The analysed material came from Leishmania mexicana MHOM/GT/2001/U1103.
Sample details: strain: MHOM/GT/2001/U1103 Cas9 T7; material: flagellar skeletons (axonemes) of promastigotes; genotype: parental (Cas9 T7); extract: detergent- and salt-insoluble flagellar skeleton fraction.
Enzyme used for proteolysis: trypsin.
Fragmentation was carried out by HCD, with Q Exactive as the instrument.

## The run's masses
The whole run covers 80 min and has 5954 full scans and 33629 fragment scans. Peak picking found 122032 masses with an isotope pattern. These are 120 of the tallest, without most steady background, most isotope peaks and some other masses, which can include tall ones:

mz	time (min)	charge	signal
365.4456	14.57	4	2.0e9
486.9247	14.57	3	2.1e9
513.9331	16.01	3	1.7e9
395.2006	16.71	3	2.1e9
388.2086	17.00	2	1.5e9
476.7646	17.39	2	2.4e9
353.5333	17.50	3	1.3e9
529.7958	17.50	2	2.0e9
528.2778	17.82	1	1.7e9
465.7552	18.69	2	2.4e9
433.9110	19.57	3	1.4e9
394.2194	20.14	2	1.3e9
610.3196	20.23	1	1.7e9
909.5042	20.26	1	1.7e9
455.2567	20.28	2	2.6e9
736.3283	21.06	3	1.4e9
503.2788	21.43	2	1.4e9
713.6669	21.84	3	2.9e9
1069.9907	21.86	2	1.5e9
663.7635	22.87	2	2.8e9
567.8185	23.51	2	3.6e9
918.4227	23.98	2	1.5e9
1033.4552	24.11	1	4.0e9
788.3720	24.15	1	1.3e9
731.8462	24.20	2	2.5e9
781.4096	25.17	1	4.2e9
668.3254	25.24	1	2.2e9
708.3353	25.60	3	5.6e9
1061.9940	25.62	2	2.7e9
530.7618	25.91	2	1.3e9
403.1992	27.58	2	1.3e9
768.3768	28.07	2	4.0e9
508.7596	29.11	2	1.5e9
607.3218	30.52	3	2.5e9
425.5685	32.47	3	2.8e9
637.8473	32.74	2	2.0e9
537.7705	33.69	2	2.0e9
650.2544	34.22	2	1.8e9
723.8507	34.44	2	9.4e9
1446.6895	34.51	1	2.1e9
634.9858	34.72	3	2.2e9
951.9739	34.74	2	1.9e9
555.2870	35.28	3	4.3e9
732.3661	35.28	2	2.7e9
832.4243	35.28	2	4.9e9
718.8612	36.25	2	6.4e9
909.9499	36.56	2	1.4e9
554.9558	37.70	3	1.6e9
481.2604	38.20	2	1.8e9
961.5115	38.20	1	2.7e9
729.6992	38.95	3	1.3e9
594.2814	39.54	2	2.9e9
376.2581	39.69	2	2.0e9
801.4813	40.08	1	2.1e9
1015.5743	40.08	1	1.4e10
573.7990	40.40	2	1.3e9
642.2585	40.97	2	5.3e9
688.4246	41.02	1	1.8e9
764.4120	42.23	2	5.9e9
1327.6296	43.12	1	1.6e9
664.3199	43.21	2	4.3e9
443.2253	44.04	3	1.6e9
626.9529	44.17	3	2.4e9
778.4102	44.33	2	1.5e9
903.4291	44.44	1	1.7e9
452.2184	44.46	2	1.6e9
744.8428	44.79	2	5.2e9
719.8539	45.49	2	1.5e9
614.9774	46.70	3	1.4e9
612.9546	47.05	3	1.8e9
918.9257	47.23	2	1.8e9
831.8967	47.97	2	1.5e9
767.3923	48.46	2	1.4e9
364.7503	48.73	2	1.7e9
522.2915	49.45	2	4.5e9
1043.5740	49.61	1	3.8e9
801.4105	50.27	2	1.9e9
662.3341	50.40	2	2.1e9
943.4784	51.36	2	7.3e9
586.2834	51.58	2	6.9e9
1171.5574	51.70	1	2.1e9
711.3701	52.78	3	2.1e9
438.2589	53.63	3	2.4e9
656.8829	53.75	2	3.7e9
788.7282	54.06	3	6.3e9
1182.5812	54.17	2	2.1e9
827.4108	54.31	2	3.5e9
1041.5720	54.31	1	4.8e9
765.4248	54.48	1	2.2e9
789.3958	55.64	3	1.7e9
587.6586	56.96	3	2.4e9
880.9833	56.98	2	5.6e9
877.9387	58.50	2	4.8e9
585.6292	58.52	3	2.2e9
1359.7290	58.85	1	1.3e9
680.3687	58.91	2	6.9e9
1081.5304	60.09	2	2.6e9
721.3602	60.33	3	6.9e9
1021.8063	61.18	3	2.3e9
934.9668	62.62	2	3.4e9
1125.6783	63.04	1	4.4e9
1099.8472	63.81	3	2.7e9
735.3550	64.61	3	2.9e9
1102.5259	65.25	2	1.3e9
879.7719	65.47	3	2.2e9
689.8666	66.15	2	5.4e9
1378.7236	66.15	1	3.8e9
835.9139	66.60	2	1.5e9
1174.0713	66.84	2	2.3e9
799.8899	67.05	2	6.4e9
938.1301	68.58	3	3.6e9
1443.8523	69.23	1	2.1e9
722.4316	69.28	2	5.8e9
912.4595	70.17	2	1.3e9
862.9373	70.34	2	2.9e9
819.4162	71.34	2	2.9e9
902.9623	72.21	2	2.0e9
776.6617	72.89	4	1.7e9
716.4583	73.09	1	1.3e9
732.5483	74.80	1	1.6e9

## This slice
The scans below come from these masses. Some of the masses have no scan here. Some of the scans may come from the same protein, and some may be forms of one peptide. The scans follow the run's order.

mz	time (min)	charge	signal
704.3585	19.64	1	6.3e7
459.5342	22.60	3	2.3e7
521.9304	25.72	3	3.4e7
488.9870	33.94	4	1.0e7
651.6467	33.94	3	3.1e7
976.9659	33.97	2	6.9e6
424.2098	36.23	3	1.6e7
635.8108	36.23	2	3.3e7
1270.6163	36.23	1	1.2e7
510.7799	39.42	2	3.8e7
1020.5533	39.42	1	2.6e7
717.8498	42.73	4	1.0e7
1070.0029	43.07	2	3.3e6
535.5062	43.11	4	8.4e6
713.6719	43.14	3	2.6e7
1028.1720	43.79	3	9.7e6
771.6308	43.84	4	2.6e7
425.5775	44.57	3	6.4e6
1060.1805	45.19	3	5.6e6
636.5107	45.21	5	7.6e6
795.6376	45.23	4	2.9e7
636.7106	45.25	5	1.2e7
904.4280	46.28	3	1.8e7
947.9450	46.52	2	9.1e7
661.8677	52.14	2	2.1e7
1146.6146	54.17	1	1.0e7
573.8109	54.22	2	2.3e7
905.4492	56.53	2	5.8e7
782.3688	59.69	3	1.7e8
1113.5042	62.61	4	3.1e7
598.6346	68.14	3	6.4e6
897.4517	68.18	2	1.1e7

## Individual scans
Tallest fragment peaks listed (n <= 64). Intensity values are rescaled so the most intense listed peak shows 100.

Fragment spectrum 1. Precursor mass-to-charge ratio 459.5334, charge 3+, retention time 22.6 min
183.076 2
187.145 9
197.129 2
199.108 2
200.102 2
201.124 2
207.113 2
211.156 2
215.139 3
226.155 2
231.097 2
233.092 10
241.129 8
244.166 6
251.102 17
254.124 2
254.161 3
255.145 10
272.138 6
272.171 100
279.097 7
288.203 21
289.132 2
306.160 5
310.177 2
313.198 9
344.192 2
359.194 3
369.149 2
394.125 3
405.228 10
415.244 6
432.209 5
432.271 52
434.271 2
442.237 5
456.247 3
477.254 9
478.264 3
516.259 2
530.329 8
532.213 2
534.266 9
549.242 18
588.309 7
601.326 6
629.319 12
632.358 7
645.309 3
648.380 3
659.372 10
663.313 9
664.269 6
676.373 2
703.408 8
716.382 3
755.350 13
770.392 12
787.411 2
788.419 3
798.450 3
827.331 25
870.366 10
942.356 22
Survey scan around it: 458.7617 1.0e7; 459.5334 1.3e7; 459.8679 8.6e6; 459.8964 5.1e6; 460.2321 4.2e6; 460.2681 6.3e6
Likeliest peptide: none found

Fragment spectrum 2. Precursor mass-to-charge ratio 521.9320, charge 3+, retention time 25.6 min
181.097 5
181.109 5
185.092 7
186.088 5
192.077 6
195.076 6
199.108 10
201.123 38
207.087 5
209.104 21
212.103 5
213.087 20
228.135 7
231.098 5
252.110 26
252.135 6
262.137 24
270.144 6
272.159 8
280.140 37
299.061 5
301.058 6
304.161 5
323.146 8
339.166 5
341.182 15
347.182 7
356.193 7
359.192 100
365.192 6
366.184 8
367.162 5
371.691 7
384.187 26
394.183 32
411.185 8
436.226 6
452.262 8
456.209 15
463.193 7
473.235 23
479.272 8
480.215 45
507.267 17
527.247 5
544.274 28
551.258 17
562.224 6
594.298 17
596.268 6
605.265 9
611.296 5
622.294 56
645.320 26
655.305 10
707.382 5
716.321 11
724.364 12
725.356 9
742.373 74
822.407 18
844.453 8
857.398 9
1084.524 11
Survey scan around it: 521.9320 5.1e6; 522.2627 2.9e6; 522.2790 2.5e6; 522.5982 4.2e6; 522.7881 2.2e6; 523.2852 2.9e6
Likeliest peptide: SLAAHNLDPTANPDK
How sure: very strong, 99%
Other candidates: n/a
Ion assignments: 181.097 is int. PT-H2O, 181.109 is int. AH-CO, 185.092 is int. DP-CO, 186.088 is int. AN, 199.108 is int. PT, 201.123 is b2, 209.104 is int. AH, 212.103 is int. NP, 213.087 is int. DP, 228.135 is int. NL, 252.110 is int. HN, 252.135 is int. PTA-H2O, 262.137 is y2, 270.144 is int. PTA, 272.159 is b3, 280.140 is int. AAH, 323.146 is int. AHN, 341.182 is y3-H2O, 359.192 is y3, 365.192 is int. HNL, 371.691 is y7++, 384.187 is int. PTAN, 394.183 is int. AAHN, 436.226 is int. AHNL, 456.209 is y4-NH3, 473.235 is y4, 527.247 is y5-NH3, 544.274 is y5, 594.298 is b6, 596.268 is int. PTANPD, 611.296 is y11++, 645.320 is y6, 707.382 is b7, 724.364 is y7-H2O, 742.373 is y7, 822.407 is b8, 857.398 is y8, 1084.524 is y10

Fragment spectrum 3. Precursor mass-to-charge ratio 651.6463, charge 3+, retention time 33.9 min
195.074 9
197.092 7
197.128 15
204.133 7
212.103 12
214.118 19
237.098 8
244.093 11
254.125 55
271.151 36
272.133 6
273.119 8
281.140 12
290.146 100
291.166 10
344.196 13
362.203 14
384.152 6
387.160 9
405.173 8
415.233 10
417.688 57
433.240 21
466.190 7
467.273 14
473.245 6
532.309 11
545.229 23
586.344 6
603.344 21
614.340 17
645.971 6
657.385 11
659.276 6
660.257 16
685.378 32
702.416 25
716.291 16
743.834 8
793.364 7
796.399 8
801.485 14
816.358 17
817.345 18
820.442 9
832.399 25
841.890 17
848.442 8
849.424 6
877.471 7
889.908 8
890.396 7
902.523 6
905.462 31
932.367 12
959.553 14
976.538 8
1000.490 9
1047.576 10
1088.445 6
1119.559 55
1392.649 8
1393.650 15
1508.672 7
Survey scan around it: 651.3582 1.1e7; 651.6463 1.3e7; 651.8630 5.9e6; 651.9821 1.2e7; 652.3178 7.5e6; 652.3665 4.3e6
Likeliest peptide: NRPVFAYGVDTGDRDDR
How sure: very strong, 99%
Other candidates: n/a
Ion assignments: 197.128 is int. PV, 254.125 is b2-NH3, 271.151 is b2, 272.133 is y2-H2O, 273.119 is y2-NH3, 281.140 is y4++, 290.146 is y2, 344.196 is int. PVF, 387.160 is y3-H2O, 405.173 is y3, 415.233 is int. PVFA, 417.688 is y7++, 467.273 is b4, 586.344 is a5, 614.340 is b5, 645.971 is prec-NH3+++, 657.385 is a6, 659.276 is y5-NH3, 685.378 is b6, 716.291 is y6-NH3, 743.834 is y13++, 793.364 is y14++, 816.358 is y7-H2O, 817.345 is y7-NH3, 820.442 is a7, 832.399 is b15++, 841.890 is y15++, 848.442 is b7, 877.471 is a8, 889.908 is b16++, 905.462 is b8, 932.367 is y8-NH3, 1119.559 is b10, 1392.649 is b13

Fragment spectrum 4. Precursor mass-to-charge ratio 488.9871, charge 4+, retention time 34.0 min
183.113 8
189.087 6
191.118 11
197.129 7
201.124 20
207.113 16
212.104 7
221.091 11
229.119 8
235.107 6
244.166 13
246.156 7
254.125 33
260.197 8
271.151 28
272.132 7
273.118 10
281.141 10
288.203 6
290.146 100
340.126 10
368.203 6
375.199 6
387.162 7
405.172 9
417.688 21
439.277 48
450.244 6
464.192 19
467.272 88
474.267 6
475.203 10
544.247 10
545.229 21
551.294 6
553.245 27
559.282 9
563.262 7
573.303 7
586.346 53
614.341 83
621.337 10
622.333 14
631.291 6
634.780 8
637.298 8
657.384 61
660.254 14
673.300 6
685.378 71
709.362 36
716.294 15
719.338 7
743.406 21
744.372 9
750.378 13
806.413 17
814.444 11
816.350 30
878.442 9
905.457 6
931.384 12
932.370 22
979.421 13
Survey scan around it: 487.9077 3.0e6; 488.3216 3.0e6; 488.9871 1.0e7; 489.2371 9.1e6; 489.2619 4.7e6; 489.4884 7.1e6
The same neutral mass as scan 3, in a different charge state and at about the same time. Shared peaks include that scan's b4, b5, b6, b8, y2, y3, y4++ and y7++.
Likeliest peptide: NRPVFAYGVDTGDRDDR
How sure: very strong, 99%
Other candidates: n/a
Ion assignments: 197.129 is int. PV, 207.113 is int. AY-CO, 221.091 is int. YG, 235.107 is int. AY, 254.125 is b2-NH3, 271.151 is b2, 272.132 is y2-H2O, 273.118 is y2-NH3, 281.141 is y4++, 290.146 is y2, 368.203 is b3, 387.162 is y3-H2O, 405.172 is y3, 417.688 is y7++, 439.277 is a4, 450.244 is b4-NH3, 467.272 is b4, 475.203 is y8++, 544.247 is y4-NH3, 553.245 is y10++, 586.346 is a5, 614.341 is b5, 634.780 is y11++, 657.384 is a6, 685.378 is b6, 716.294 is y6-NH3, 905.457 is b8, 931.384 is y8-H2O, 932.370 is y8-NH3

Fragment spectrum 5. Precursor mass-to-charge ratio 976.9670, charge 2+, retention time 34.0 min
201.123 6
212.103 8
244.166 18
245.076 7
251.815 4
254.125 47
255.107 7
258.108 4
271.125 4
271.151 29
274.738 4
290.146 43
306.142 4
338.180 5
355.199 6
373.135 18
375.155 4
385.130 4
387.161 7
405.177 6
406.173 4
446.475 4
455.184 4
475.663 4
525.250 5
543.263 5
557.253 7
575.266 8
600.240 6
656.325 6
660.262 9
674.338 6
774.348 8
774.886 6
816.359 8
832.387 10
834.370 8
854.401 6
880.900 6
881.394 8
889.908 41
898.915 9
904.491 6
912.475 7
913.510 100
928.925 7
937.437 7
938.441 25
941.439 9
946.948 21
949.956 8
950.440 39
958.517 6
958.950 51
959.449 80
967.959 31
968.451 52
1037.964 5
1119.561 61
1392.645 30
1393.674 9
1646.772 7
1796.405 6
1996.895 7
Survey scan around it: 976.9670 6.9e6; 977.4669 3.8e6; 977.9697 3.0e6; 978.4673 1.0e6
Same neutral mass as scan 4, in a different charge state and at about the same time. Shared peaks include that scan's b2, y2 and y3.
Likeliest peptide: NRPVFAYGVDTGDRDDR
How sure: strong, 90%
Other candidates: n/a
Ion assignments: 254.125 is b2-NH3, 271.151 is b2, 290.146 is y2, 387.161 is y3-H2O, 405.177 is y3, 543.263 is y4-H2O, 774.886 is b14++, 816.359 is y7-H2O, 832.387 is b15++, 834.370 is y7, 880.900 is b16-H2O++, 881.394 is b16-NH3++, 889.908 is b16++, 967.959 is prec-H2O++, 968.451 is prec-NH3++, 1119.561 is b10, 1392.645 is b13, 1646.772 is b15-NH3

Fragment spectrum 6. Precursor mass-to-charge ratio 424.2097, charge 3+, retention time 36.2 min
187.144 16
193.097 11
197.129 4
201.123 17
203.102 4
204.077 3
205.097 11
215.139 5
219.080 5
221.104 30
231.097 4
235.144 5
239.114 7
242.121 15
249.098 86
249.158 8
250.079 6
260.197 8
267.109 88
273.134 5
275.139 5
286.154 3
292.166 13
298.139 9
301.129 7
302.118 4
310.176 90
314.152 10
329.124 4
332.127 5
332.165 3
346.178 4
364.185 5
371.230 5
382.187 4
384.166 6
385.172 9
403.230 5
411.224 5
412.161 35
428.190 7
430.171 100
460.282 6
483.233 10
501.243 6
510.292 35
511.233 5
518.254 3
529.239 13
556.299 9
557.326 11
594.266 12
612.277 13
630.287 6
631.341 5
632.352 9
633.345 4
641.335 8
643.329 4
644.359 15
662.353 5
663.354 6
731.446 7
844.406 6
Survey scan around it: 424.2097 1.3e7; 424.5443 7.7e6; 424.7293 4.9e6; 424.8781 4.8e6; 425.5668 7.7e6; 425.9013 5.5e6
Likeliest peptide: EHYVTMSIYK
How sure: very strong, 99%
Other candidates: n/a
Ion assignments: 201.123 is int. VT, 219.080 is int. MS, 239.114 is a2, 249.098 is b2-H2O, 267.109 is b2, 273.134 is int. HY-CO, 292.166 is y2-H2O, 301.129 is int. HY, 310.176 is y2, 314.152 is int. VTM-H2O, 332.165 is int. VTM, 346.178 is int. YVT-H2O, 364.185 is int. YVT, 412.161 is b3-H2O, 430.171 is b3, 501.243 is a4, 510.292 is y4, 511.233 is b4-H2O, 529.239 is b4, 612.277 is b5-H2O, 630.287 is b5, 641.335 is y5

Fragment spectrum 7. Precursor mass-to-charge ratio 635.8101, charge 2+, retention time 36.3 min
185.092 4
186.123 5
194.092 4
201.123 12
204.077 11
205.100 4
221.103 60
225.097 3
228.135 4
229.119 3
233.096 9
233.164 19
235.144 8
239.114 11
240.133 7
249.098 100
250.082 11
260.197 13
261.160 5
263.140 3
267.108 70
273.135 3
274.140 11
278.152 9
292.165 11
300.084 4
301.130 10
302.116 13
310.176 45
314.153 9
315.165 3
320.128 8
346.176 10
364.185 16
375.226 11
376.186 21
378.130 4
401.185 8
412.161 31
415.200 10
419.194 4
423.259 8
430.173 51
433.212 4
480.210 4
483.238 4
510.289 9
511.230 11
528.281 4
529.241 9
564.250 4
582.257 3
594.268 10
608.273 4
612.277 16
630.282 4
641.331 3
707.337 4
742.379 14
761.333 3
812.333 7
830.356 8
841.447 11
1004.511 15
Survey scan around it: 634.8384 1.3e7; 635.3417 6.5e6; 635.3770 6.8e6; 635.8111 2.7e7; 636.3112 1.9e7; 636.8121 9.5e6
Same neutral mass as scan 6, at another charge and at about the same time. Shared peaks include scan 6's b2, b3, b4, b5, y2, y4 and y5.
Likeliest peptide: EHYVTMSIYK
How sure: very strong, 99%
Other candidates: n/a
Ion assignments: 201.123 is int. VT, 205.100 is int. TM-CO, 233.096 is int. TM, 235.144 is int. YV-CO, 239.114 is a2, 249.098 is b2-H2O, 263.140 is int. YV, 267.108 is b2, 273.135 is int. HY-CO, 292.165 is y2-H2O, 301.130 is int. HY, 302.116 is int. TMS-H2O, 310.176 is y2, 320.128 is int. TMS, 346.176 is int. YVT-H2O, 364.185 is int. YVT, 412.161 is b3-H2O, 419.194 is int. VTMS, 423.259 is y3, 430.173 is b3, 433.212 is int. TMSI, 510.289 is y4, 511.230 is b4-H2O, 529.241 is b4, 612.277 is b5-H2O, 630.282 is b5, 641.331 is y5, 742.379 is y6, 761.333 is b6, 830.356 is b7-H2O, 841.447 is y7, 1004.511 is y8

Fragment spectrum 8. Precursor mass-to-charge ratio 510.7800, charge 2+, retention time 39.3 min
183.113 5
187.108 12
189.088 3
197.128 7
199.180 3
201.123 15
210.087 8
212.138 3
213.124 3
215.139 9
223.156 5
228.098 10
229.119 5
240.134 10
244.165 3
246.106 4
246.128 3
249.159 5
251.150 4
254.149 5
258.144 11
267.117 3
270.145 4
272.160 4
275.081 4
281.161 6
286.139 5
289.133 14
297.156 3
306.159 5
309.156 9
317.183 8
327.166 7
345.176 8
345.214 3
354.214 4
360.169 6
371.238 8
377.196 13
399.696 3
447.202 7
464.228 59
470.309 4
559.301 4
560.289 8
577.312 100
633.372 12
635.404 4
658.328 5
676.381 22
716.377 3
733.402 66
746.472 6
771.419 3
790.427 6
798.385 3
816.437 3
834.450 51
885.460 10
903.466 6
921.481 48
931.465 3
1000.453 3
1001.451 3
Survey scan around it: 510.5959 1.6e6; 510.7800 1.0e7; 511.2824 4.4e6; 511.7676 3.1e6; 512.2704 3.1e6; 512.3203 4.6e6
Likeliest peptide: VSTGVLSAMR
How sure: very strong, 99%
Other candidates: n/a
Ion assignments: 183.113 is int. LS-H2O, 187.108 is b2, 189.088 is int. ST, 201.123 is int. LS, 228.098 is int. STG-H2O, 240.134 is int. TGV-H2O, 246.106 is int. STG, 254.149 is int. LSA-H2O, 258.144 is int. TGV, 270.145 is b3-H2O, 272.160 is int. LSA, 289.133 is y2-NH3, 306.159 is y2, 317.183 is a4, 327.166 is b4-H2O, 345.176 is b4, 360.169 is y3-NH3, 377.196 is y3, 447.202 is y4-NH3, 464.228 is y4, 559.301 is y5-H2O, 560.289 is y5-NH3, 577.312 is y5, 676.381 is y6, 716.377 is y7-NH3, 733.402 is y7, 816.437 is y8-H2O, 834.450 is y8, 903.466 is y9-H2O, 921.481 is y9

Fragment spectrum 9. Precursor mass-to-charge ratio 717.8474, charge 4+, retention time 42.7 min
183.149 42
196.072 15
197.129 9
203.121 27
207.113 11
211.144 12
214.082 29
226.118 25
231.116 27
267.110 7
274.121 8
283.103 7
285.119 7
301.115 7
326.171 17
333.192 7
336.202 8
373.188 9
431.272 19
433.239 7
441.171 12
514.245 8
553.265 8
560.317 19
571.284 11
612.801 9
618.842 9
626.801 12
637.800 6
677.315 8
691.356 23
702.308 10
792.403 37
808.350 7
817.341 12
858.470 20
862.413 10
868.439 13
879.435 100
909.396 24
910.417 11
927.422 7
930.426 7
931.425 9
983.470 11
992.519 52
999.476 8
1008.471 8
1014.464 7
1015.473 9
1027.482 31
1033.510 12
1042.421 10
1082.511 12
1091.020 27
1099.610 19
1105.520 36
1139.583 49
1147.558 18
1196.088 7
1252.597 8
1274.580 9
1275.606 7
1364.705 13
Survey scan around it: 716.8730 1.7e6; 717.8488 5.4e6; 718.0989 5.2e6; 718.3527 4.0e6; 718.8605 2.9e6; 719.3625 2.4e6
Likeliest peptide: GSSSGTPLDTNDRTNPQFLSTMEQKR with an M+1 precursor
How sure: very strong, 99%
Other candidates: n/a
Ion assignments: 183.149 is int. PL-CO, 211.144 is int. PL, 214.082 is b3-H2O, 226.118 is int. PQ, 301.115 is b4-H2O, 326.171 is int. PLD, 373.188 is int. PQF, 431.272 is y3, 560.317 is y4, 691.356 is y5, 792.403 is y6, 862.413 is y7-NH3, 868.439 is y14++, 879.435 is y7, 992.519 is y8, 1033.510 is y17++, 1082.511 is y18-NH3++, 1091.020 is y18++, 1139.583 is y9, 1147.558 is y19++, 1196.088 is y20++, 1274.580 is b24-NH3++, 1364.705 is y11

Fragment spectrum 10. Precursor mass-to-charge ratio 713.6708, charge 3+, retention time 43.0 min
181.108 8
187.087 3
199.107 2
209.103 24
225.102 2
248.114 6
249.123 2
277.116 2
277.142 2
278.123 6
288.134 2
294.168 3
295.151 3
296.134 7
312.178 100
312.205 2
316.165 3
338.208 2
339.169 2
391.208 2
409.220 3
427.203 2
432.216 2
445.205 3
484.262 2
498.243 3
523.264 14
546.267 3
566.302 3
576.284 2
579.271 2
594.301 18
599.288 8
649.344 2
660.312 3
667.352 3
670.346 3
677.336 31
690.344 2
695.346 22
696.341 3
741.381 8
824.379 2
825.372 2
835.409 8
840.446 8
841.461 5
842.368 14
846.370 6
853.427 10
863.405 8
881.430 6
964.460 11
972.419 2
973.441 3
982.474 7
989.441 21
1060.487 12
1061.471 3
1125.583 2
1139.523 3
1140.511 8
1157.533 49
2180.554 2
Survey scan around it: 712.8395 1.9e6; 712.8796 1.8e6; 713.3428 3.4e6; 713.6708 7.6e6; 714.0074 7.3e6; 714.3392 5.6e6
Likeliest peptide: HASLNATWTPAFENTADHR
How sure: very strong, 99%
Other candidates: n/a
Ion assignments: 181.108 is a2, 199.107 is int. TP, 209.103 is b2, 249.123 is int. FE-CO, 277.116 is int. FE, 278.123 is b3-H2O, 288.134 is int. TW, 294.168 is y2-H2O, 295.151 is y2-NH3, 296.134 is b3, 312.178 is y2, 316.165 is int. PAF, 339.169 is b7-H2O++, 391.208 is b4-H2O, 409.220 is b4, 427.203 is y3, 432.216 is b8-H2O++, 445.205 is int. PAFE, 498.243 is y4, 523.264 is b5, 566.302 is a6, 576.284 is b6-H2O, 579.271 is y10++, 594.301 is b6, 599.288 is y5, 667.352 is a7, 677.336 is b7-H2O, 695.346 is b7, 824.379 is y7-H2O, 842.368 is y7, 853.427 is a8, 863.405 is b8-H2O, 881.430 is b8, 964.460 is b9-H2O, 972.419 is y8-NH3, 982.474 is b9, 989.441 is y8, 1060.487 is y9, 1139.523 is y10-H2O, 1140.511 is y10-NH3, 1157.533 is y10

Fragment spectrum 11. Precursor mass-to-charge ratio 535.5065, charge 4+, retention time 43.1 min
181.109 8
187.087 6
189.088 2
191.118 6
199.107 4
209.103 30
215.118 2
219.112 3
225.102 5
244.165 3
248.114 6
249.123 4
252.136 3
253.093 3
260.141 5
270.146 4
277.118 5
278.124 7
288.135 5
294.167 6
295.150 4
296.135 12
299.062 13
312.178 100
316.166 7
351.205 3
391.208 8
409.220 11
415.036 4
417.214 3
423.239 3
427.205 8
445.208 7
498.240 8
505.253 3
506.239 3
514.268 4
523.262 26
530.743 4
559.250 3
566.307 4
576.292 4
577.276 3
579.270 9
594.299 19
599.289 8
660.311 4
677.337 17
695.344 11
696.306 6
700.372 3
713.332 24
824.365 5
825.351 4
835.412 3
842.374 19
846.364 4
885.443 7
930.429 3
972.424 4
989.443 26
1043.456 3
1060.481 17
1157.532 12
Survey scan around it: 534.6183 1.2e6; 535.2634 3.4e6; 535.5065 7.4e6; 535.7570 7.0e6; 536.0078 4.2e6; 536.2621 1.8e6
The same neutral mass as scan 10, in a different charge state and at about the same time. Shared peaks include that scan's y3, y4, y5, y7, y8, y9, y10 and y10++.
Likeliest peptide: HASLNATWTPAFENTADHR
How sure: very strong, 99%
Other candidates: n/a
Ion assignments: 181.109 is a2, 191.118 is int. AF-CO, 199.107 is int. TP, 209.103 is b2, 219.112 is int. AF, 249.123 is int. FE-CO, 252.136 is int. TPA-H2O, 253.093 is int. DH, 260.141 is int. TW-CO, 270.146 is int. TPA, 277.118 is int. FE, 278.124 is b3-H2O, 288.135 is int. TW, 294.167 is y2-H2O, 295.150 is y2-NH3, 296.135 is b3, 312.178 is y2, 316.166 is int. PAF, 391.208 is b4-H2O, 409.220 is b4, 417.214 is int. TPAF, 427.205 is y3, 445.208 is int. PAFE, 498.240 is y4, 505.253 is b5-H2O, 506.239 is b5-NH3, 523.262 is b5, 530.743 is y9++, 559.250 is int. PAFEN, 566.307 is a6, 576.292 is b6-H2O, 577.276 is b6-NH3, 579.270 is y10++, 594.299 is b6, 599.289 is y5, 677.337 is b7-H2O, 695.344 is b7, 696.306 is y6-NH3, 713.332 is y6, 824.365 is y7-H2O, 825.351 is y7-NH3, 842.374 is y7, 972.424 is y8-NH3, 989.443 is y8, 1043.456 is y9-NH3, 1060.481 is y9, 1157.532 is y10

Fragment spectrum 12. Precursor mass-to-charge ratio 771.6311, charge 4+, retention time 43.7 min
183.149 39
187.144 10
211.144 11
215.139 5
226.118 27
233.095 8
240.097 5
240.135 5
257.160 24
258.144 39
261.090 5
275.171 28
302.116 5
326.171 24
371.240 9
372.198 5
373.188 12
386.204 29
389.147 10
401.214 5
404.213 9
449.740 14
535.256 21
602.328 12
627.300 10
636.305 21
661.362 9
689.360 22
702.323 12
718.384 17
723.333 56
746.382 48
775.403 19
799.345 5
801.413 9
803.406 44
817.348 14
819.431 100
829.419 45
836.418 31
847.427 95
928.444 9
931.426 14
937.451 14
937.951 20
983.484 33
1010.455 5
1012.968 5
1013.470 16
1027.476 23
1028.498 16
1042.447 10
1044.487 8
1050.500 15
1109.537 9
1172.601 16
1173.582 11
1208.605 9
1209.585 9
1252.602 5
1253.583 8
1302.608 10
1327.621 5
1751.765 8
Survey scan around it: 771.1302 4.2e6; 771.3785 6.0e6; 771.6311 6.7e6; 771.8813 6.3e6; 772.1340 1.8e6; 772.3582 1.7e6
Likeliest peptide: TLRGSSSGTPLDTNDRTNPQFLSTMEQK with an M+2 precursor
How sure: moderate, 70%
Other candidates: TLRGSSSGTPLDTNDRTN[Deamidated]PQFLSTMEQK with an M+1 precursor [very weak, 15%]; TLRGSSSGTPLDTN[Deamidated]DRTNPQFLSTMEQK with an M+1 precursor [very weak, 5%]; TLRGSSSGTPLDTNDRTNPQ[Deamidated]FLSTMEQK with an M+1 precursor [very weak, 5%]
The 1 Da shift has two readings: isotope or deamidation.
Ion assignments for the leading candidate: 183.149 is int. PL-CO, 187.144 is a2, 211.144 is int. PL, 215.139 is b2, 226.118 is int. PQ, 233.095 is int. TM, 257.160 is y2-H2O, 258.144 is y2-NH3, 261.090 is int. ME, 275.171 is y2, 326.171 is int. PLD, 371.240 is b3, 372.198 is int. RTN, 373.188 is int. PQF, 386.204 is y3-H2O, 389.147 is int. MEQ, 404.213 is y3, 535.256 is y4, 602.328 is b6, 636.305 is y5, 661.362 is a7, 689.360 is b7, 718.384 is a8, 723.333 is y6, 746.382 is b8, 819.431 is a9, 829.419 is b9-H2O, 836.418 is y7, 847.427 is b9, 928.444 is b18-H2O++, 937.451 is b18++, 937.951 is b18++ 13C, 983.484 is y8, 1012.968 is y17++, 1013.470 is y17++ 13C, 1109.537 is y19-NH3++, 1172.601 is b12, 1208.605 is y10, 1327.621 is y24++

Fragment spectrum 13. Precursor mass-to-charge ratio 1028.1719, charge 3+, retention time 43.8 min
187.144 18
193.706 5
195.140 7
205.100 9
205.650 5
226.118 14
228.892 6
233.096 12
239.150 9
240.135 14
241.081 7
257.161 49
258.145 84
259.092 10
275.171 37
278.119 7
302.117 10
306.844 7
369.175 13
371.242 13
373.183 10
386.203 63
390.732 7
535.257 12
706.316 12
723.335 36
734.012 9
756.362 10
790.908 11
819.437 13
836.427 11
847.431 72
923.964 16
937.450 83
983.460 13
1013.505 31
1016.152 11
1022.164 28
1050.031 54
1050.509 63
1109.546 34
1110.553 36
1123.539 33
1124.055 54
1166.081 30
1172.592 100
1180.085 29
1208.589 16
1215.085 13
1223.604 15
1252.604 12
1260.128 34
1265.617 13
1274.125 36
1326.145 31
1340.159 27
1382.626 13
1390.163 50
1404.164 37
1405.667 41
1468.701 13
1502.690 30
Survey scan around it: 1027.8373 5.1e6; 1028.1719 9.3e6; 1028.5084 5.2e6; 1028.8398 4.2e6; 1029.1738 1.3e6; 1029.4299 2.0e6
Likeliest peptide: TLRGSSSGTPLDTNDRTNPQFLSTMEQK with an M+1 precursor
How sure: strong, 90%
Other candidates: n/a
Ion assignments: 187.144 is a2, 205.100 is int. TM-CO, 226.118 is int. PQ, 233.096 is int. TM, 257.161 is y2-H2O, 258.145 is y2-NH3, 275.171 is y2, 371.242 is b3, 373.183 is int. DRT, 386.203 is y3-H2O, 535.257 is y4, 706.316 is y6-NH3, 723.335 is y6, 819.437 is a9, 836.427 is y7, 847.431 is b9, 937.450 is b18++, 1022.164 is prec-NH3+++, 1109.546 is y19-NH3++, 1123.539 is b21++, 1172.592 is b12, 1180.085 is b22++, 1208.589 is y10, 1215.085 is b23-NH3++, 1223.604 is b23++, 1265.617 is b24-NH3++, 1274.125 is b24++, 1404.164 is b26++, 1405.667 is y12-H2O, 1502.690 is b15

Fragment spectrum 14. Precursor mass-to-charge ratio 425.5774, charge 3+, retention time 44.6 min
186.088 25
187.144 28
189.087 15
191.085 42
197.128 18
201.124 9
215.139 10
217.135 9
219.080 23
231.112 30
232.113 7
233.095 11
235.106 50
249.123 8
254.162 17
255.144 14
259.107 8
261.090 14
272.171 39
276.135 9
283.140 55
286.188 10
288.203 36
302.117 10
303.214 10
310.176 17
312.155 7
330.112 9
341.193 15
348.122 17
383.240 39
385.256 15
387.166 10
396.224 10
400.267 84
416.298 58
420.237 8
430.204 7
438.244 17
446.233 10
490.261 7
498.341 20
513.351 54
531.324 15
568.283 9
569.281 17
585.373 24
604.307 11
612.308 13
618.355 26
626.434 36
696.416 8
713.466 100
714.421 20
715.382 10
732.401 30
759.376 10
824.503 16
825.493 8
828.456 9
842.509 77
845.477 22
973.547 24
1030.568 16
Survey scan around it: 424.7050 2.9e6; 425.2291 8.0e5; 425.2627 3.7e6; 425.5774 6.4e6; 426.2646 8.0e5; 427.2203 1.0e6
Likeliest peptide: ITSMESLLPRK
How sure: very strong, 99%
Other candidates: n/a
Ion assignments: 187.144 is a2, 197.128 is b2-H2O, 215.139 is b2, 286.188 is y2-NH3, 303.214 is y2, 330.112 is int. SME-H2O, 348.122 is int. SME, 383.240 is y3-NH3, 400.267 is y3, 513.351 is y4, 626.434 is y5, 713.466 is y6, 824.503 is y7-H2O, 842.509 is y7, 973.547 is y8

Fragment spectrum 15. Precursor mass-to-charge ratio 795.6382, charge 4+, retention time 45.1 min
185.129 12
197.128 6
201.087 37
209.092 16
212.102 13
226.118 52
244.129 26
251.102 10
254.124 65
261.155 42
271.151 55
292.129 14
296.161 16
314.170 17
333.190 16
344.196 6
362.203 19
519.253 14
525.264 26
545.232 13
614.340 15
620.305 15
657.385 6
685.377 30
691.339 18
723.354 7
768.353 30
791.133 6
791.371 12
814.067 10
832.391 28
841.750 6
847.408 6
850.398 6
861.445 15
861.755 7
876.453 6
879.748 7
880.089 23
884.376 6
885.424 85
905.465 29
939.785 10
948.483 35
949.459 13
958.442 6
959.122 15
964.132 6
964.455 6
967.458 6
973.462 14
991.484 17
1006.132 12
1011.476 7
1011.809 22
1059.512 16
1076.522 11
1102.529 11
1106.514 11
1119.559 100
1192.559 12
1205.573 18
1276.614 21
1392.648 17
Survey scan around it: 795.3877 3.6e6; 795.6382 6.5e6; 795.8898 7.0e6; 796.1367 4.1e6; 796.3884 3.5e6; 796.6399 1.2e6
Likeliest peptide: NRPVFAYGVDTGDRDDRTIYQVDYTNK with an M+1 precursor
How sure: strong, 90%
Other candidates: n/a
Ion assignments: 197.128 is int. PV, 244.129 is y2-NH3, 254.124 is b2-NH3, 261.155 is y2, 271.151 is b2, 292.129 is int. YQ, 344.196 is y3-H2O, 362.203 is y3, 525.264 is y4, 614.340 is b5, 657.385 is a6, 685.377 is b6, 791.133 is prec-NH3++++, 832.391 is b15++, 850.398 is y7-NH3, 885.424 is b23+++, 905.465 is b8, 939.785 is b24+++, 973.462 is b25+++, 1011.476 is b26+++, 1011.809 is b26+++ 13C, 1102.529 is b10-NH3, 1119.559 is b10, 1392.648 is b13

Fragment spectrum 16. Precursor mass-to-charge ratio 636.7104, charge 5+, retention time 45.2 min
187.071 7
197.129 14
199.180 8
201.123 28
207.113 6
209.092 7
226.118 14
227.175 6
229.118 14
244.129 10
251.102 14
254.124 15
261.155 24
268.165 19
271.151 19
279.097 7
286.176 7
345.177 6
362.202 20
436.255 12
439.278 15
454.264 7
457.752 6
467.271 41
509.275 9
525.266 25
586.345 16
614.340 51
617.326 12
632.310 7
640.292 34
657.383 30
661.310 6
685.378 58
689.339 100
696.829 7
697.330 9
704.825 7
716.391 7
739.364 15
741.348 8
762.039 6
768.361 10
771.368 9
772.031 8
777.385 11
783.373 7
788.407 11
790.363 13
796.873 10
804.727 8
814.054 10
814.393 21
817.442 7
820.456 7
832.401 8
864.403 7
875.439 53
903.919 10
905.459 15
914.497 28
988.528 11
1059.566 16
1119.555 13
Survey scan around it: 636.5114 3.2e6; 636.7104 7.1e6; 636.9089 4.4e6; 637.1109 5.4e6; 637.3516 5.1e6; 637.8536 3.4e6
Likeliest peptide: NRPVFAYGVDTGDRDDRTIYQVDYTNK with an M+1 precursor
How sure: very strong, 98%
Other candidates: n/a
Ion assignments: 244.129 is y2-NH3, 254.124 is b2-NH3, 261.155 is y2, 271.151 is b2, 345.177 is y3-NH3, 362.202 is y3, 439.278 is a4, 467.271 is b4, 525.266 is y4, 586.345 is a5, 614.340 is b5, 640.292 is y5, 657.383 is a6, 685.378 is b6, 696.829 is b13++, 697.330 is b13++ 13C, 739.364 is y6, 771.368 is b20+++, 814.054 is b21+++, 814.393 is b21+++ 13C, 832.401 is b15++, 905.459 is b8, 1119.555 is b10

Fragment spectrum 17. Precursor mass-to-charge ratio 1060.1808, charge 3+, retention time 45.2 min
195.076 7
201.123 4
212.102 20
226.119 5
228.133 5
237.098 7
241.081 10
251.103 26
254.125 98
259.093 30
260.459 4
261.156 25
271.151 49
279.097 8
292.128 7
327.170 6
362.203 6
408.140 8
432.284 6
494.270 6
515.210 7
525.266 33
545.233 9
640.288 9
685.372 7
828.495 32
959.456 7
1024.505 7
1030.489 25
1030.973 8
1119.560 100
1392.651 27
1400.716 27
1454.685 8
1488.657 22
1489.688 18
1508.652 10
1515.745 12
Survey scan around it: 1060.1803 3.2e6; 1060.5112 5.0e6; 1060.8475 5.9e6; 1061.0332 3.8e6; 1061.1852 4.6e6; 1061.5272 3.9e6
Compared with scan 5, this peptide measures about 1225.60 Da heavier. The peaks in common include scan 5's b2, b10 and b13. Moved by the same mass: scan 5's y2 to 1515.745 (y12 here).
Likeliest peptide: NRPVFAYGVDTGDRDDRTIYQVDYTNK
How sure: strong, 90%
Other candidates: n/a
Ion assignments: 228.133 is int. QV, 251.103 is int. DY-CO, 254.125 is b2-NH3, 261.156 is y2, 271.151 is b2, 279.097 is int. DY, 292.128 is int. YQ, 362.203 is y3, 525.266 is y4, 640.288 is y5, 685.372 is b6, 959.456 is b17-NH3++, 1030.489 is y8, 1119.560 is b10, 1392.651 is b13, 1400.716 is y11, 1454.685 is y25++, 1515.745 is y12

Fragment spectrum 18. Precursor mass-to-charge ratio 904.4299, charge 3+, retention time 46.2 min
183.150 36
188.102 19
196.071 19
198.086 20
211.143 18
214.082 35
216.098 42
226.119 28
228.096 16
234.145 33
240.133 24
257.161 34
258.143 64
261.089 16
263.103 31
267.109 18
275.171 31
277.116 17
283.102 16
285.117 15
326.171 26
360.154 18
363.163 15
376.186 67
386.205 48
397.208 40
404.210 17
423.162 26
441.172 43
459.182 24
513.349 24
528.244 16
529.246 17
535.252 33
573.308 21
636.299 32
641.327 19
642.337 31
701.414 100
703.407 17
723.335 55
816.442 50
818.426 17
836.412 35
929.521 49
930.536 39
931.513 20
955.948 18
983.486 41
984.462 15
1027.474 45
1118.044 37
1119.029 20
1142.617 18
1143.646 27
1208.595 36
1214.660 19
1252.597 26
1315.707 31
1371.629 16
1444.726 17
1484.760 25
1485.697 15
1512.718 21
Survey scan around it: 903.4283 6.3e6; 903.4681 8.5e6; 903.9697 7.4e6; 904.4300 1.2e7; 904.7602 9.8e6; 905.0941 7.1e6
Likeliest peptide: GSSSGTPLDTNDRTNPQFLSTMEQK
How sure: strong, 90%
Other candidates: n/a
Ion assignments: 214.082 is b3-H2O, 257.161 is y2-H2O, 258.143 is y2-NH3, 275.171 is y2, 326.171 is int. PLD, 386.205 is y3-H2O, 404.210 is y3, 459.182 is b6-H2O, 535.252 is y4, 636.299 is y5, 723.335 is y6, 836.412 is y7, 983.486 is y8, 1118.044 is y19++, 1208.595 is y10, 1371.629 is b14-H2O

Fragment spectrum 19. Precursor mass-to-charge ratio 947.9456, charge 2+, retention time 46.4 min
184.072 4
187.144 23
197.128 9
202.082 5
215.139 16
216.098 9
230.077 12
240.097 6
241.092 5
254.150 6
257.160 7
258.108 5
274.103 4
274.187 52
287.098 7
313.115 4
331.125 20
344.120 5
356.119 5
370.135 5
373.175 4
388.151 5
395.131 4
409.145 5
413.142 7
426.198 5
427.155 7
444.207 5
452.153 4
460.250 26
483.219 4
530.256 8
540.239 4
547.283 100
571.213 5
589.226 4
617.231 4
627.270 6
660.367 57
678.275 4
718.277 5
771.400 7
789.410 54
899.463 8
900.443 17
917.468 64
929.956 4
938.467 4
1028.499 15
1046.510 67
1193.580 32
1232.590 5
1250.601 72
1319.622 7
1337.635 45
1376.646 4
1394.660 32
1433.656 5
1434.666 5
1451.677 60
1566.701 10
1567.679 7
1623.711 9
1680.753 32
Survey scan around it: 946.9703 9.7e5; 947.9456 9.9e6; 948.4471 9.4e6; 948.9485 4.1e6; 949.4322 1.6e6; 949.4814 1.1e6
Likeliest peptide: LTGGDGGSGFEQEISGEVR
How sure: very strong, 99%
Other candidates: n/a
Ion assignments: 184.072 is int. GGS-H2O, 187.144 is a2, 197.128 is b2-H2O, 202.082 is int. GGS, 215.139 is b2, 216.098 is int. TGG, 230.077 is int. GGD, 240.097 is int. EQ-H2O, 254.150 is b3-H2O, 257.160 is y2-NH3, 258.108 is int. EQ, 274.103 is int. SGE, 274.187 is y2, 287.098 is int. GGDG, 331.125 is int. TGGD, 373.175 is int. SGEV, 426.198 is b5-H2O, 444.207 is b5, 460.250 is y4, 483.219 is b6-H2O, 530.256 is y5-NH3, 540.239 is b7-H2O, 547.283 is y5, 627.270 is b8-H2O, 660.367 is y6, 771.400 is y7-H2O, 789.410 is y7, 899.463 is y8-H2O, 900.443 is y8-NH3, 917.468 is y8, 1028.499 is y9-H2O, 1046.510 is y9, 1193.580 is y10, 1232.590 is y11-H2O, 1250.601 is y11, 1319.622 is y12-H2O, 1337.635 is y12, 1376.646 is y13-H2O, 1394.660 is y13, 1433.656 is y14-H2O, 1434.666 is y14-H2O 13C, 1451.677 is y14, 1566.701 is y15, 1623.711 is y16, 1680.753 is y17

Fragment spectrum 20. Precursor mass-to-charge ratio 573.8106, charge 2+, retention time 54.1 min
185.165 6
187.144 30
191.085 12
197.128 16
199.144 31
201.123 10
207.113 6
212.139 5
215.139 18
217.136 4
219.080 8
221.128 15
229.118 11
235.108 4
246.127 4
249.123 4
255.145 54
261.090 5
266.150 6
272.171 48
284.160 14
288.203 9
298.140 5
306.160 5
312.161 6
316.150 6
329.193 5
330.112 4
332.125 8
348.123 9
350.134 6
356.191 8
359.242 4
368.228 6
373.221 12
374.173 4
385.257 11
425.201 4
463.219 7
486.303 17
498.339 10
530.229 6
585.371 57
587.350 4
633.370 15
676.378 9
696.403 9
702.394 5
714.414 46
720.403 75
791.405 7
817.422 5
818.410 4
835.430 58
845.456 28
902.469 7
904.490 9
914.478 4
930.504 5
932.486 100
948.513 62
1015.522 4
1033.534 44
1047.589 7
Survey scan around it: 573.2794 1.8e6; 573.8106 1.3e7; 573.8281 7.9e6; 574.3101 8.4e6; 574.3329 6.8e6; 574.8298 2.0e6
Compared with scan 14, the neutral mass is about 128.10 Da lighter. Recurring here: that scan's b2. Moved by the same mass: that scan's y4 to 385.257 (y3 here), y5 to 498.339 (y4 here), y6 to 585.371 (y5 here), y7 to 714.414 (y6 here), y8 to 845.456 (y7 here).
Likeliest peptide: ITSMESLLPR
How sure: strong, 90%
Other candidates: n/a
Ion assignments: 187.144 is a2, 191.085 is int. SM-CO, 197.128 is b2-H2O, 201.123 is int. SL, 215.139 is b2, 219.080 is int. SM, 255.145 is y2-NH3, 261.090 is int. ME, 272.171 is y2, 284.160 is b3-H2O, 330.112 is int. SME-H2O, 348.123 is int. SME, 368.228 is y3-NH3, 385.257 is y3, 498.339 is y4, 585.371 is y5, 696.403 is y6-H2O, 714.414 is y6, 845.456 is y7, 914.478 is y8-H2O, 932.486 is y8, 1015.522 is y9-H2O, 1033.534 is y9
Probably mixed in: VVIDSFITPR (2+, m/z 573.83): 199.144 is b2, 373.221 is y3, 486.303 is y4, 633.370 is y5, 720.403 is y6, 835.430 is y7, 948.513 is y8, 1047.589 is y9

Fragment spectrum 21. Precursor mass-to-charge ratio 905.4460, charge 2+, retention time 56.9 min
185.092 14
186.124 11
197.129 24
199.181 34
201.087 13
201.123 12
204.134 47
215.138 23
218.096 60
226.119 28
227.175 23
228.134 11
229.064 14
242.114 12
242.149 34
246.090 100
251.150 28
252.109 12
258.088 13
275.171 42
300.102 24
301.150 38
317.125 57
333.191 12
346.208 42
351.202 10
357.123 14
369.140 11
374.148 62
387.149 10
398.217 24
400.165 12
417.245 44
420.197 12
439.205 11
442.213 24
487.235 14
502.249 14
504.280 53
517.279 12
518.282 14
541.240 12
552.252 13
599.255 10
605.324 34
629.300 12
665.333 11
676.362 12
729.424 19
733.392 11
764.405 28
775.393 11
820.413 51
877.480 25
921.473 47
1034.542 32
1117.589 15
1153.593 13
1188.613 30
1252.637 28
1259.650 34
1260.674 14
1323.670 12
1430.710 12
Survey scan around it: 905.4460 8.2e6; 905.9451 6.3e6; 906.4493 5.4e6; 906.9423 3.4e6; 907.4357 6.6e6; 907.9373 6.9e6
Likeliest peptide: NMAGLAAM[Oxidation]LTGSATSAAAGK
How sure: very strong, 99%
Other candidates: n/a
Ion assignments: 186.124 is y2-H2O, 197.129 is int. LT-H2O, 204.134 is y2, 215.138 is int. LT, 218.096 is a2, 229.064 is b2-NH3, 242.149 is int. AGL, 246.090 is b2, 275.171 is y3, 300.102 is b3-NH3, 301.150 is int. SAAA, 317.125 is b3, 346.208 is y4, 357.123 is b4-NH3, 374.148 is b4, 417.245 is y5, 487.235 is b5, 504.280 is y6, 541.240 is b6-NH3, 605.324 is y7, 629.300 is b7, 676.362 is y8, 820.413 is y10, 921.473 is y11, 1034.542 is y12, 1117.589 is y13-CH4SO, 1188.613 is y14-CH4SO, 1252.637 is y14, 1259.650 is y15-CH4SO, 1323.670 is y15

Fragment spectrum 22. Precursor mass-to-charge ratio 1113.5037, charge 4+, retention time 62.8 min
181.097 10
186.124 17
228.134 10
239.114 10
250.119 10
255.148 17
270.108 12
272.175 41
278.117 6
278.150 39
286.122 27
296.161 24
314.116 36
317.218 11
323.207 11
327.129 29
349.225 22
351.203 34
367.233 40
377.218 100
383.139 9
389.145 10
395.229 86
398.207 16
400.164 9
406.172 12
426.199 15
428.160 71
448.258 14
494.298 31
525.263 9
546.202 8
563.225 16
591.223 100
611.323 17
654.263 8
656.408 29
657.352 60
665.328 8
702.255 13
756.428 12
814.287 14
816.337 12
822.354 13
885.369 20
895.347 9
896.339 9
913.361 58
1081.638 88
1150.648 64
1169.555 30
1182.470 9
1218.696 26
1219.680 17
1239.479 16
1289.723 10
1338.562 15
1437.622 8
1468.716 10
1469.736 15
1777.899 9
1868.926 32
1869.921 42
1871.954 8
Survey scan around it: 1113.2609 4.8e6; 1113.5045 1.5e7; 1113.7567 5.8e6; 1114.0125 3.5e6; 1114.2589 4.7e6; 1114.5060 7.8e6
Likeliest peptide: HTWNDC[Carbamidomethyl]VPGDGVVGTYTC[Carbamidomethyl]TSWDYGDTSQAHPSQLPLSLAR with an M+2 precursor
How sure: strong, 85%
Other candidates: HTWNDC[Carbamidomethyl]VPGDGVVGTYTC[Carbamidomethyl]TSWDYGDTSQ[Deamidated]AHPSQLPLSLAR with an M+1 precursor [very weak, 5%]
The 1 Da shift has two readings: isotope or deamidation.
Ion assignments for the leading candidate: 239.114 is b2, 654.263 is b5, 656.408 is y6, 814.287 is b6, 885.369 is a7, 895.347 is b7-H2O, 896.339 is b7-NH3, 913.361 is b7, 1081.638 is y10, 1182.470 is b10, 1218.696 is y11, 1239.479 is b11, 1289.723 is y12, 1338.562 is b12, 1437.622 is b13, 1777.899 is y17

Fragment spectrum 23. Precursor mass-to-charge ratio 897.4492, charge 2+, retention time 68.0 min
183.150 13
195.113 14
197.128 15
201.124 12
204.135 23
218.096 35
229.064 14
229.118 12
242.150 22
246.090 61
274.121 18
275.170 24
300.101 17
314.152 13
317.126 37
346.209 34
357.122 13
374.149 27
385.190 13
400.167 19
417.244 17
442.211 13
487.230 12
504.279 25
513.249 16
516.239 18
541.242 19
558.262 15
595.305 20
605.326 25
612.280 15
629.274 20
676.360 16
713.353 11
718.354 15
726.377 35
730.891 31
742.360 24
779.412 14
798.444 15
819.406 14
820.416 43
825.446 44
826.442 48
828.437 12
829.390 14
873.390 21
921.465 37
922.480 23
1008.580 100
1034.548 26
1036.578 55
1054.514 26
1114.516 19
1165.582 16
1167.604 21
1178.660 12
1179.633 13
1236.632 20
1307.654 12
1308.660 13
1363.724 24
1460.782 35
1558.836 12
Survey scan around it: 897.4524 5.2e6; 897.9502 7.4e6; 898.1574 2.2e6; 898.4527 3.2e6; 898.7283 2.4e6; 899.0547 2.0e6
Compared with scan 21, this peptide measures about 15.99 Da lighter. Recurring here: scan 21's y4, y5, y6, y7, y8, y10, y11 and y12. Moved by the same mass: scan 21's y14 to 1236.632, y15 to 1307.654.
Likeliest peptide: NMAGLAAMLTGSATSAAAGK
How sure: very strong, 99%
Other candidates: n/a
Ion assignments: 204.135 is y2, 218.096 is a2, 229.064 is b2-NH3, 242.150 is int. AGL, 246.090 is b2, 274.121 is int. AAM, 275.170 is y3, 300.101 is b3-NH3, 317.126 is b3, 346.209 is y4, 357.122 is b4-NH3, 374.149 is b4, 417.244 is y5, 487.230 is b5, 504.279 is y6, 541.242 is b6-NH3, 558.262 is b6, 605.326 is y7, 612.280 is b7-NH3, 676.360 is y8, 820.416 is y10, 921.465 is y11, 1034.548 is y12, 1165.582 is y13, 1236.632 is y14, 1307.654 is y15, 1308.660 is y15 13C

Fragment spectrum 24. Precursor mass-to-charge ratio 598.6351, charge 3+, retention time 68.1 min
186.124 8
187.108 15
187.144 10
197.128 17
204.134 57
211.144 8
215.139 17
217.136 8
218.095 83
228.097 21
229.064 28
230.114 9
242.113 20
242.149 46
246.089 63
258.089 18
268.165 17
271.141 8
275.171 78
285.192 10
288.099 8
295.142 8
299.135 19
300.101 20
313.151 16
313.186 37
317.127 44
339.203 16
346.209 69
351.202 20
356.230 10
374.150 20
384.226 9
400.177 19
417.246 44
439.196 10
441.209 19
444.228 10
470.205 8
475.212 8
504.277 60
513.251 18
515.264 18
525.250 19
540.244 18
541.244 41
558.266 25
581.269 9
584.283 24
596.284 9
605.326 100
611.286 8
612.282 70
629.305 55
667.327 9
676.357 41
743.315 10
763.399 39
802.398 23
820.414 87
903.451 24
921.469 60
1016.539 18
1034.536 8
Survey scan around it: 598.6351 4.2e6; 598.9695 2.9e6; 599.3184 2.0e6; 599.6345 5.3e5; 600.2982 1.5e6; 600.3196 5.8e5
The same neutral mass as scan 23, in a different charge state and at about the same time. Shared peaks include scan 23's y4, y5, y6, y7, y8, y10, y11 and y12.
Likeliest peptide: NMAGLAAMLTGSATSAAAGK
How sure: very strong, 99%
Other candidates: n/a
Ion assignments: 186.124 is y2-H2O, 187.108 is y2-NH3, 187.144 is int. LT-CO, 197.128 is int. LT-H2O, 204.134 is y2, 215.139 is int. LT, 218.095 is a2, 229.064 is b2-NH3, 230.114 is int. SAA, 242.149 is int. AGL, 246.089 is b2, 271.141 is int. AAAG, 275.171 is y3, 300.101 is b3-NH3, 313.186 is int. AGLA, 317.127 is b3, 346.209 is y4, 374.150 is b4, 417.246 is y5, 470.205 is b5-NH3, 504.277 is y6, 541.244 is b6-NH3, 558.266 is b6, 605.326 is y7, 611.286 is b7-H2O, 612.282 is b7-NH3, 629.305 is b7, 676.357 is y8, 743.315 is b8-NH3, 763.399 is y9, 802.398 is y10-H2O, 820.414 is y10, 903.451 is y11-H2O, 921.469 is y11, 1016.539 is y12-H2O, 1034.536 is y12

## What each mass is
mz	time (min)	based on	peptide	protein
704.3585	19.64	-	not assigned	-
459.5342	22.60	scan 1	not assigned	-
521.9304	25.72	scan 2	SLAAHNLDPTANPDK	Uncharacterized protein (E9ANL9)
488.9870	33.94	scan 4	NRPVFAYGVDTGDRDDR	Uncharacterized protein (E9ANL9)
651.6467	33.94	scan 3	NRPVFAYGVDTGDRDDR	Uncharacterized protein (E9ANL9)
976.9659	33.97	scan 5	NRPVFAYGVDTGDRDDR	Uncharacterized protein (E9ANL9)
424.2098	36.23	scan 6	EHYVTMSIYK	Uncharacterized protein (E9ANL9)
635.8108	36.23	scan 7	EHYVTMSIYK	Uncharacterized protein (E9ANL9)
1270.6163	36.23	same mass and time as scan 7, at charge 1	EHYVTMSIYK	Uncharacterized protein (E9ANL9)
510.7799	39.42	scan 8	VSTGVLSAMR	Uncharacterized protein (E9ANL9)
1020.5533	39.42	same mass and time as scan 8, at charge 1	VSTGVLSAMR	Uncharacterized protein (E9ANL9)
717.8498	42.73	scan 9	GSSSGTPLDTNDRTNPQFLSTMEQKR with an M+1 precursor	Uncharacterized protein (E9ANL9)
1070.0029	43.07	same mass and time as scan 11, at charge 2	HASLNATWTPAFENTADHR	Uncharacterized protein (E9ANL9)
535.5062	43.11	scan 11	HASLNATWTPAFENTADHR	Uncharacterized protein (E9ANL9)
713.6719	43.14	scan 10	HASLNATWTPAFENTADHR	Uncharacterized protein (E9ANL9)
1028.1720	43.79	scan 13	TLRGSSSGTPLDTNDRTNPQFLSTMEQK with an M+1 precursor	Uncharacterized protein (E9ANL9)
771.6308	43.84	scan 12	TLRGSSSGTPLDTNDRTNPQFLSTMEQK with an M+2 precursor (uncertain)	Uncharacterized protein (E9ANL9)
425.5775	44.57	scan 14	ITSMESLLPRK	Uncharacterized protein (E9ANL9)
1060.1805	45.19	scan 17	NRPVFAYGVDTGDRDDRTIYQVDYTNK	Uncharacterized protein (E9ANL9)
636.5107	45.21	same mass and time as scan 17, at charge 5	NRPVFAYGVDTGDRDDRTIYQVDYTNK	Uncharacterized protein (E9ANL9)
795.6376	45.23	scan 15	NRPVFAYGVDTGDRDDRTIYQVDYTNK with an M+1 precursor	Uncharacterized protein (E9ANL9)
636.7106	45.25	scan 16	NRPVFAYGVDTGDRDDRTIYQVDYTNK with an M+1 precursor	Uncharacterized protein (E9ANL9)
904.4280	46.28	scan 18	GSSSGTPLDTNDRTNPQFLSTMEQK	Uncharacterized protein (E9ANL9)
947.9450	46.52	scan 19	LTGGDGGSGFEQEISGEVR	Uncharacterized protein (E9ANL9)
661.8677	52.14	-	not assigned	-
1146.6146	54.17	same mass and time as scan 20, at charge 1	ITSMESLLPR	Uncharacterized protein (E9ANL9)
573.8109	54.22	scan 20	ITSMESLLPR	Uncharacterized protein (E9ANL9)
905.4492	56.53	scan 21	NMAGLAAM[Oxidation]LTGSATSAAAGK	Uncharacterized protein (E9ANL9)
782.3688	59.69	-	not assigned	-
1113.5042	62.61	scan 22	HTWNDC[Carbamidomethyl]VPGDGVVGTYTC[Carbamidomethyl]TSWDYGDTSQAHPSQLPLSLAR with an M+2 precursor	Uncharacterized protein (E9ANL9)
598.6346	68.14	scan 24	NMAGLAAMLTGSATSAAAGK	Uncharacterized protein (E9ANL9)
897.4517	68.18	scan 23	NMAGLAAMLTGSATSAAAGK	Uncharacterized protein (E9ANL9)

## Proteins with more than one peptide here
- Scans 2, 3, 4, 5, 6, 7, 8, 9, 10, 11, 12, 13, 14, 15, 16, 17, 18, 19, 20, 21, 22, 23 and 24: 14 peptides of Uncharacterized protein (LMXM_11_0740, E9ANL9). These scans cover residues 41-86, 92-111, 197-281, 297-325, 335-344 and 413-422 of its 442 residues.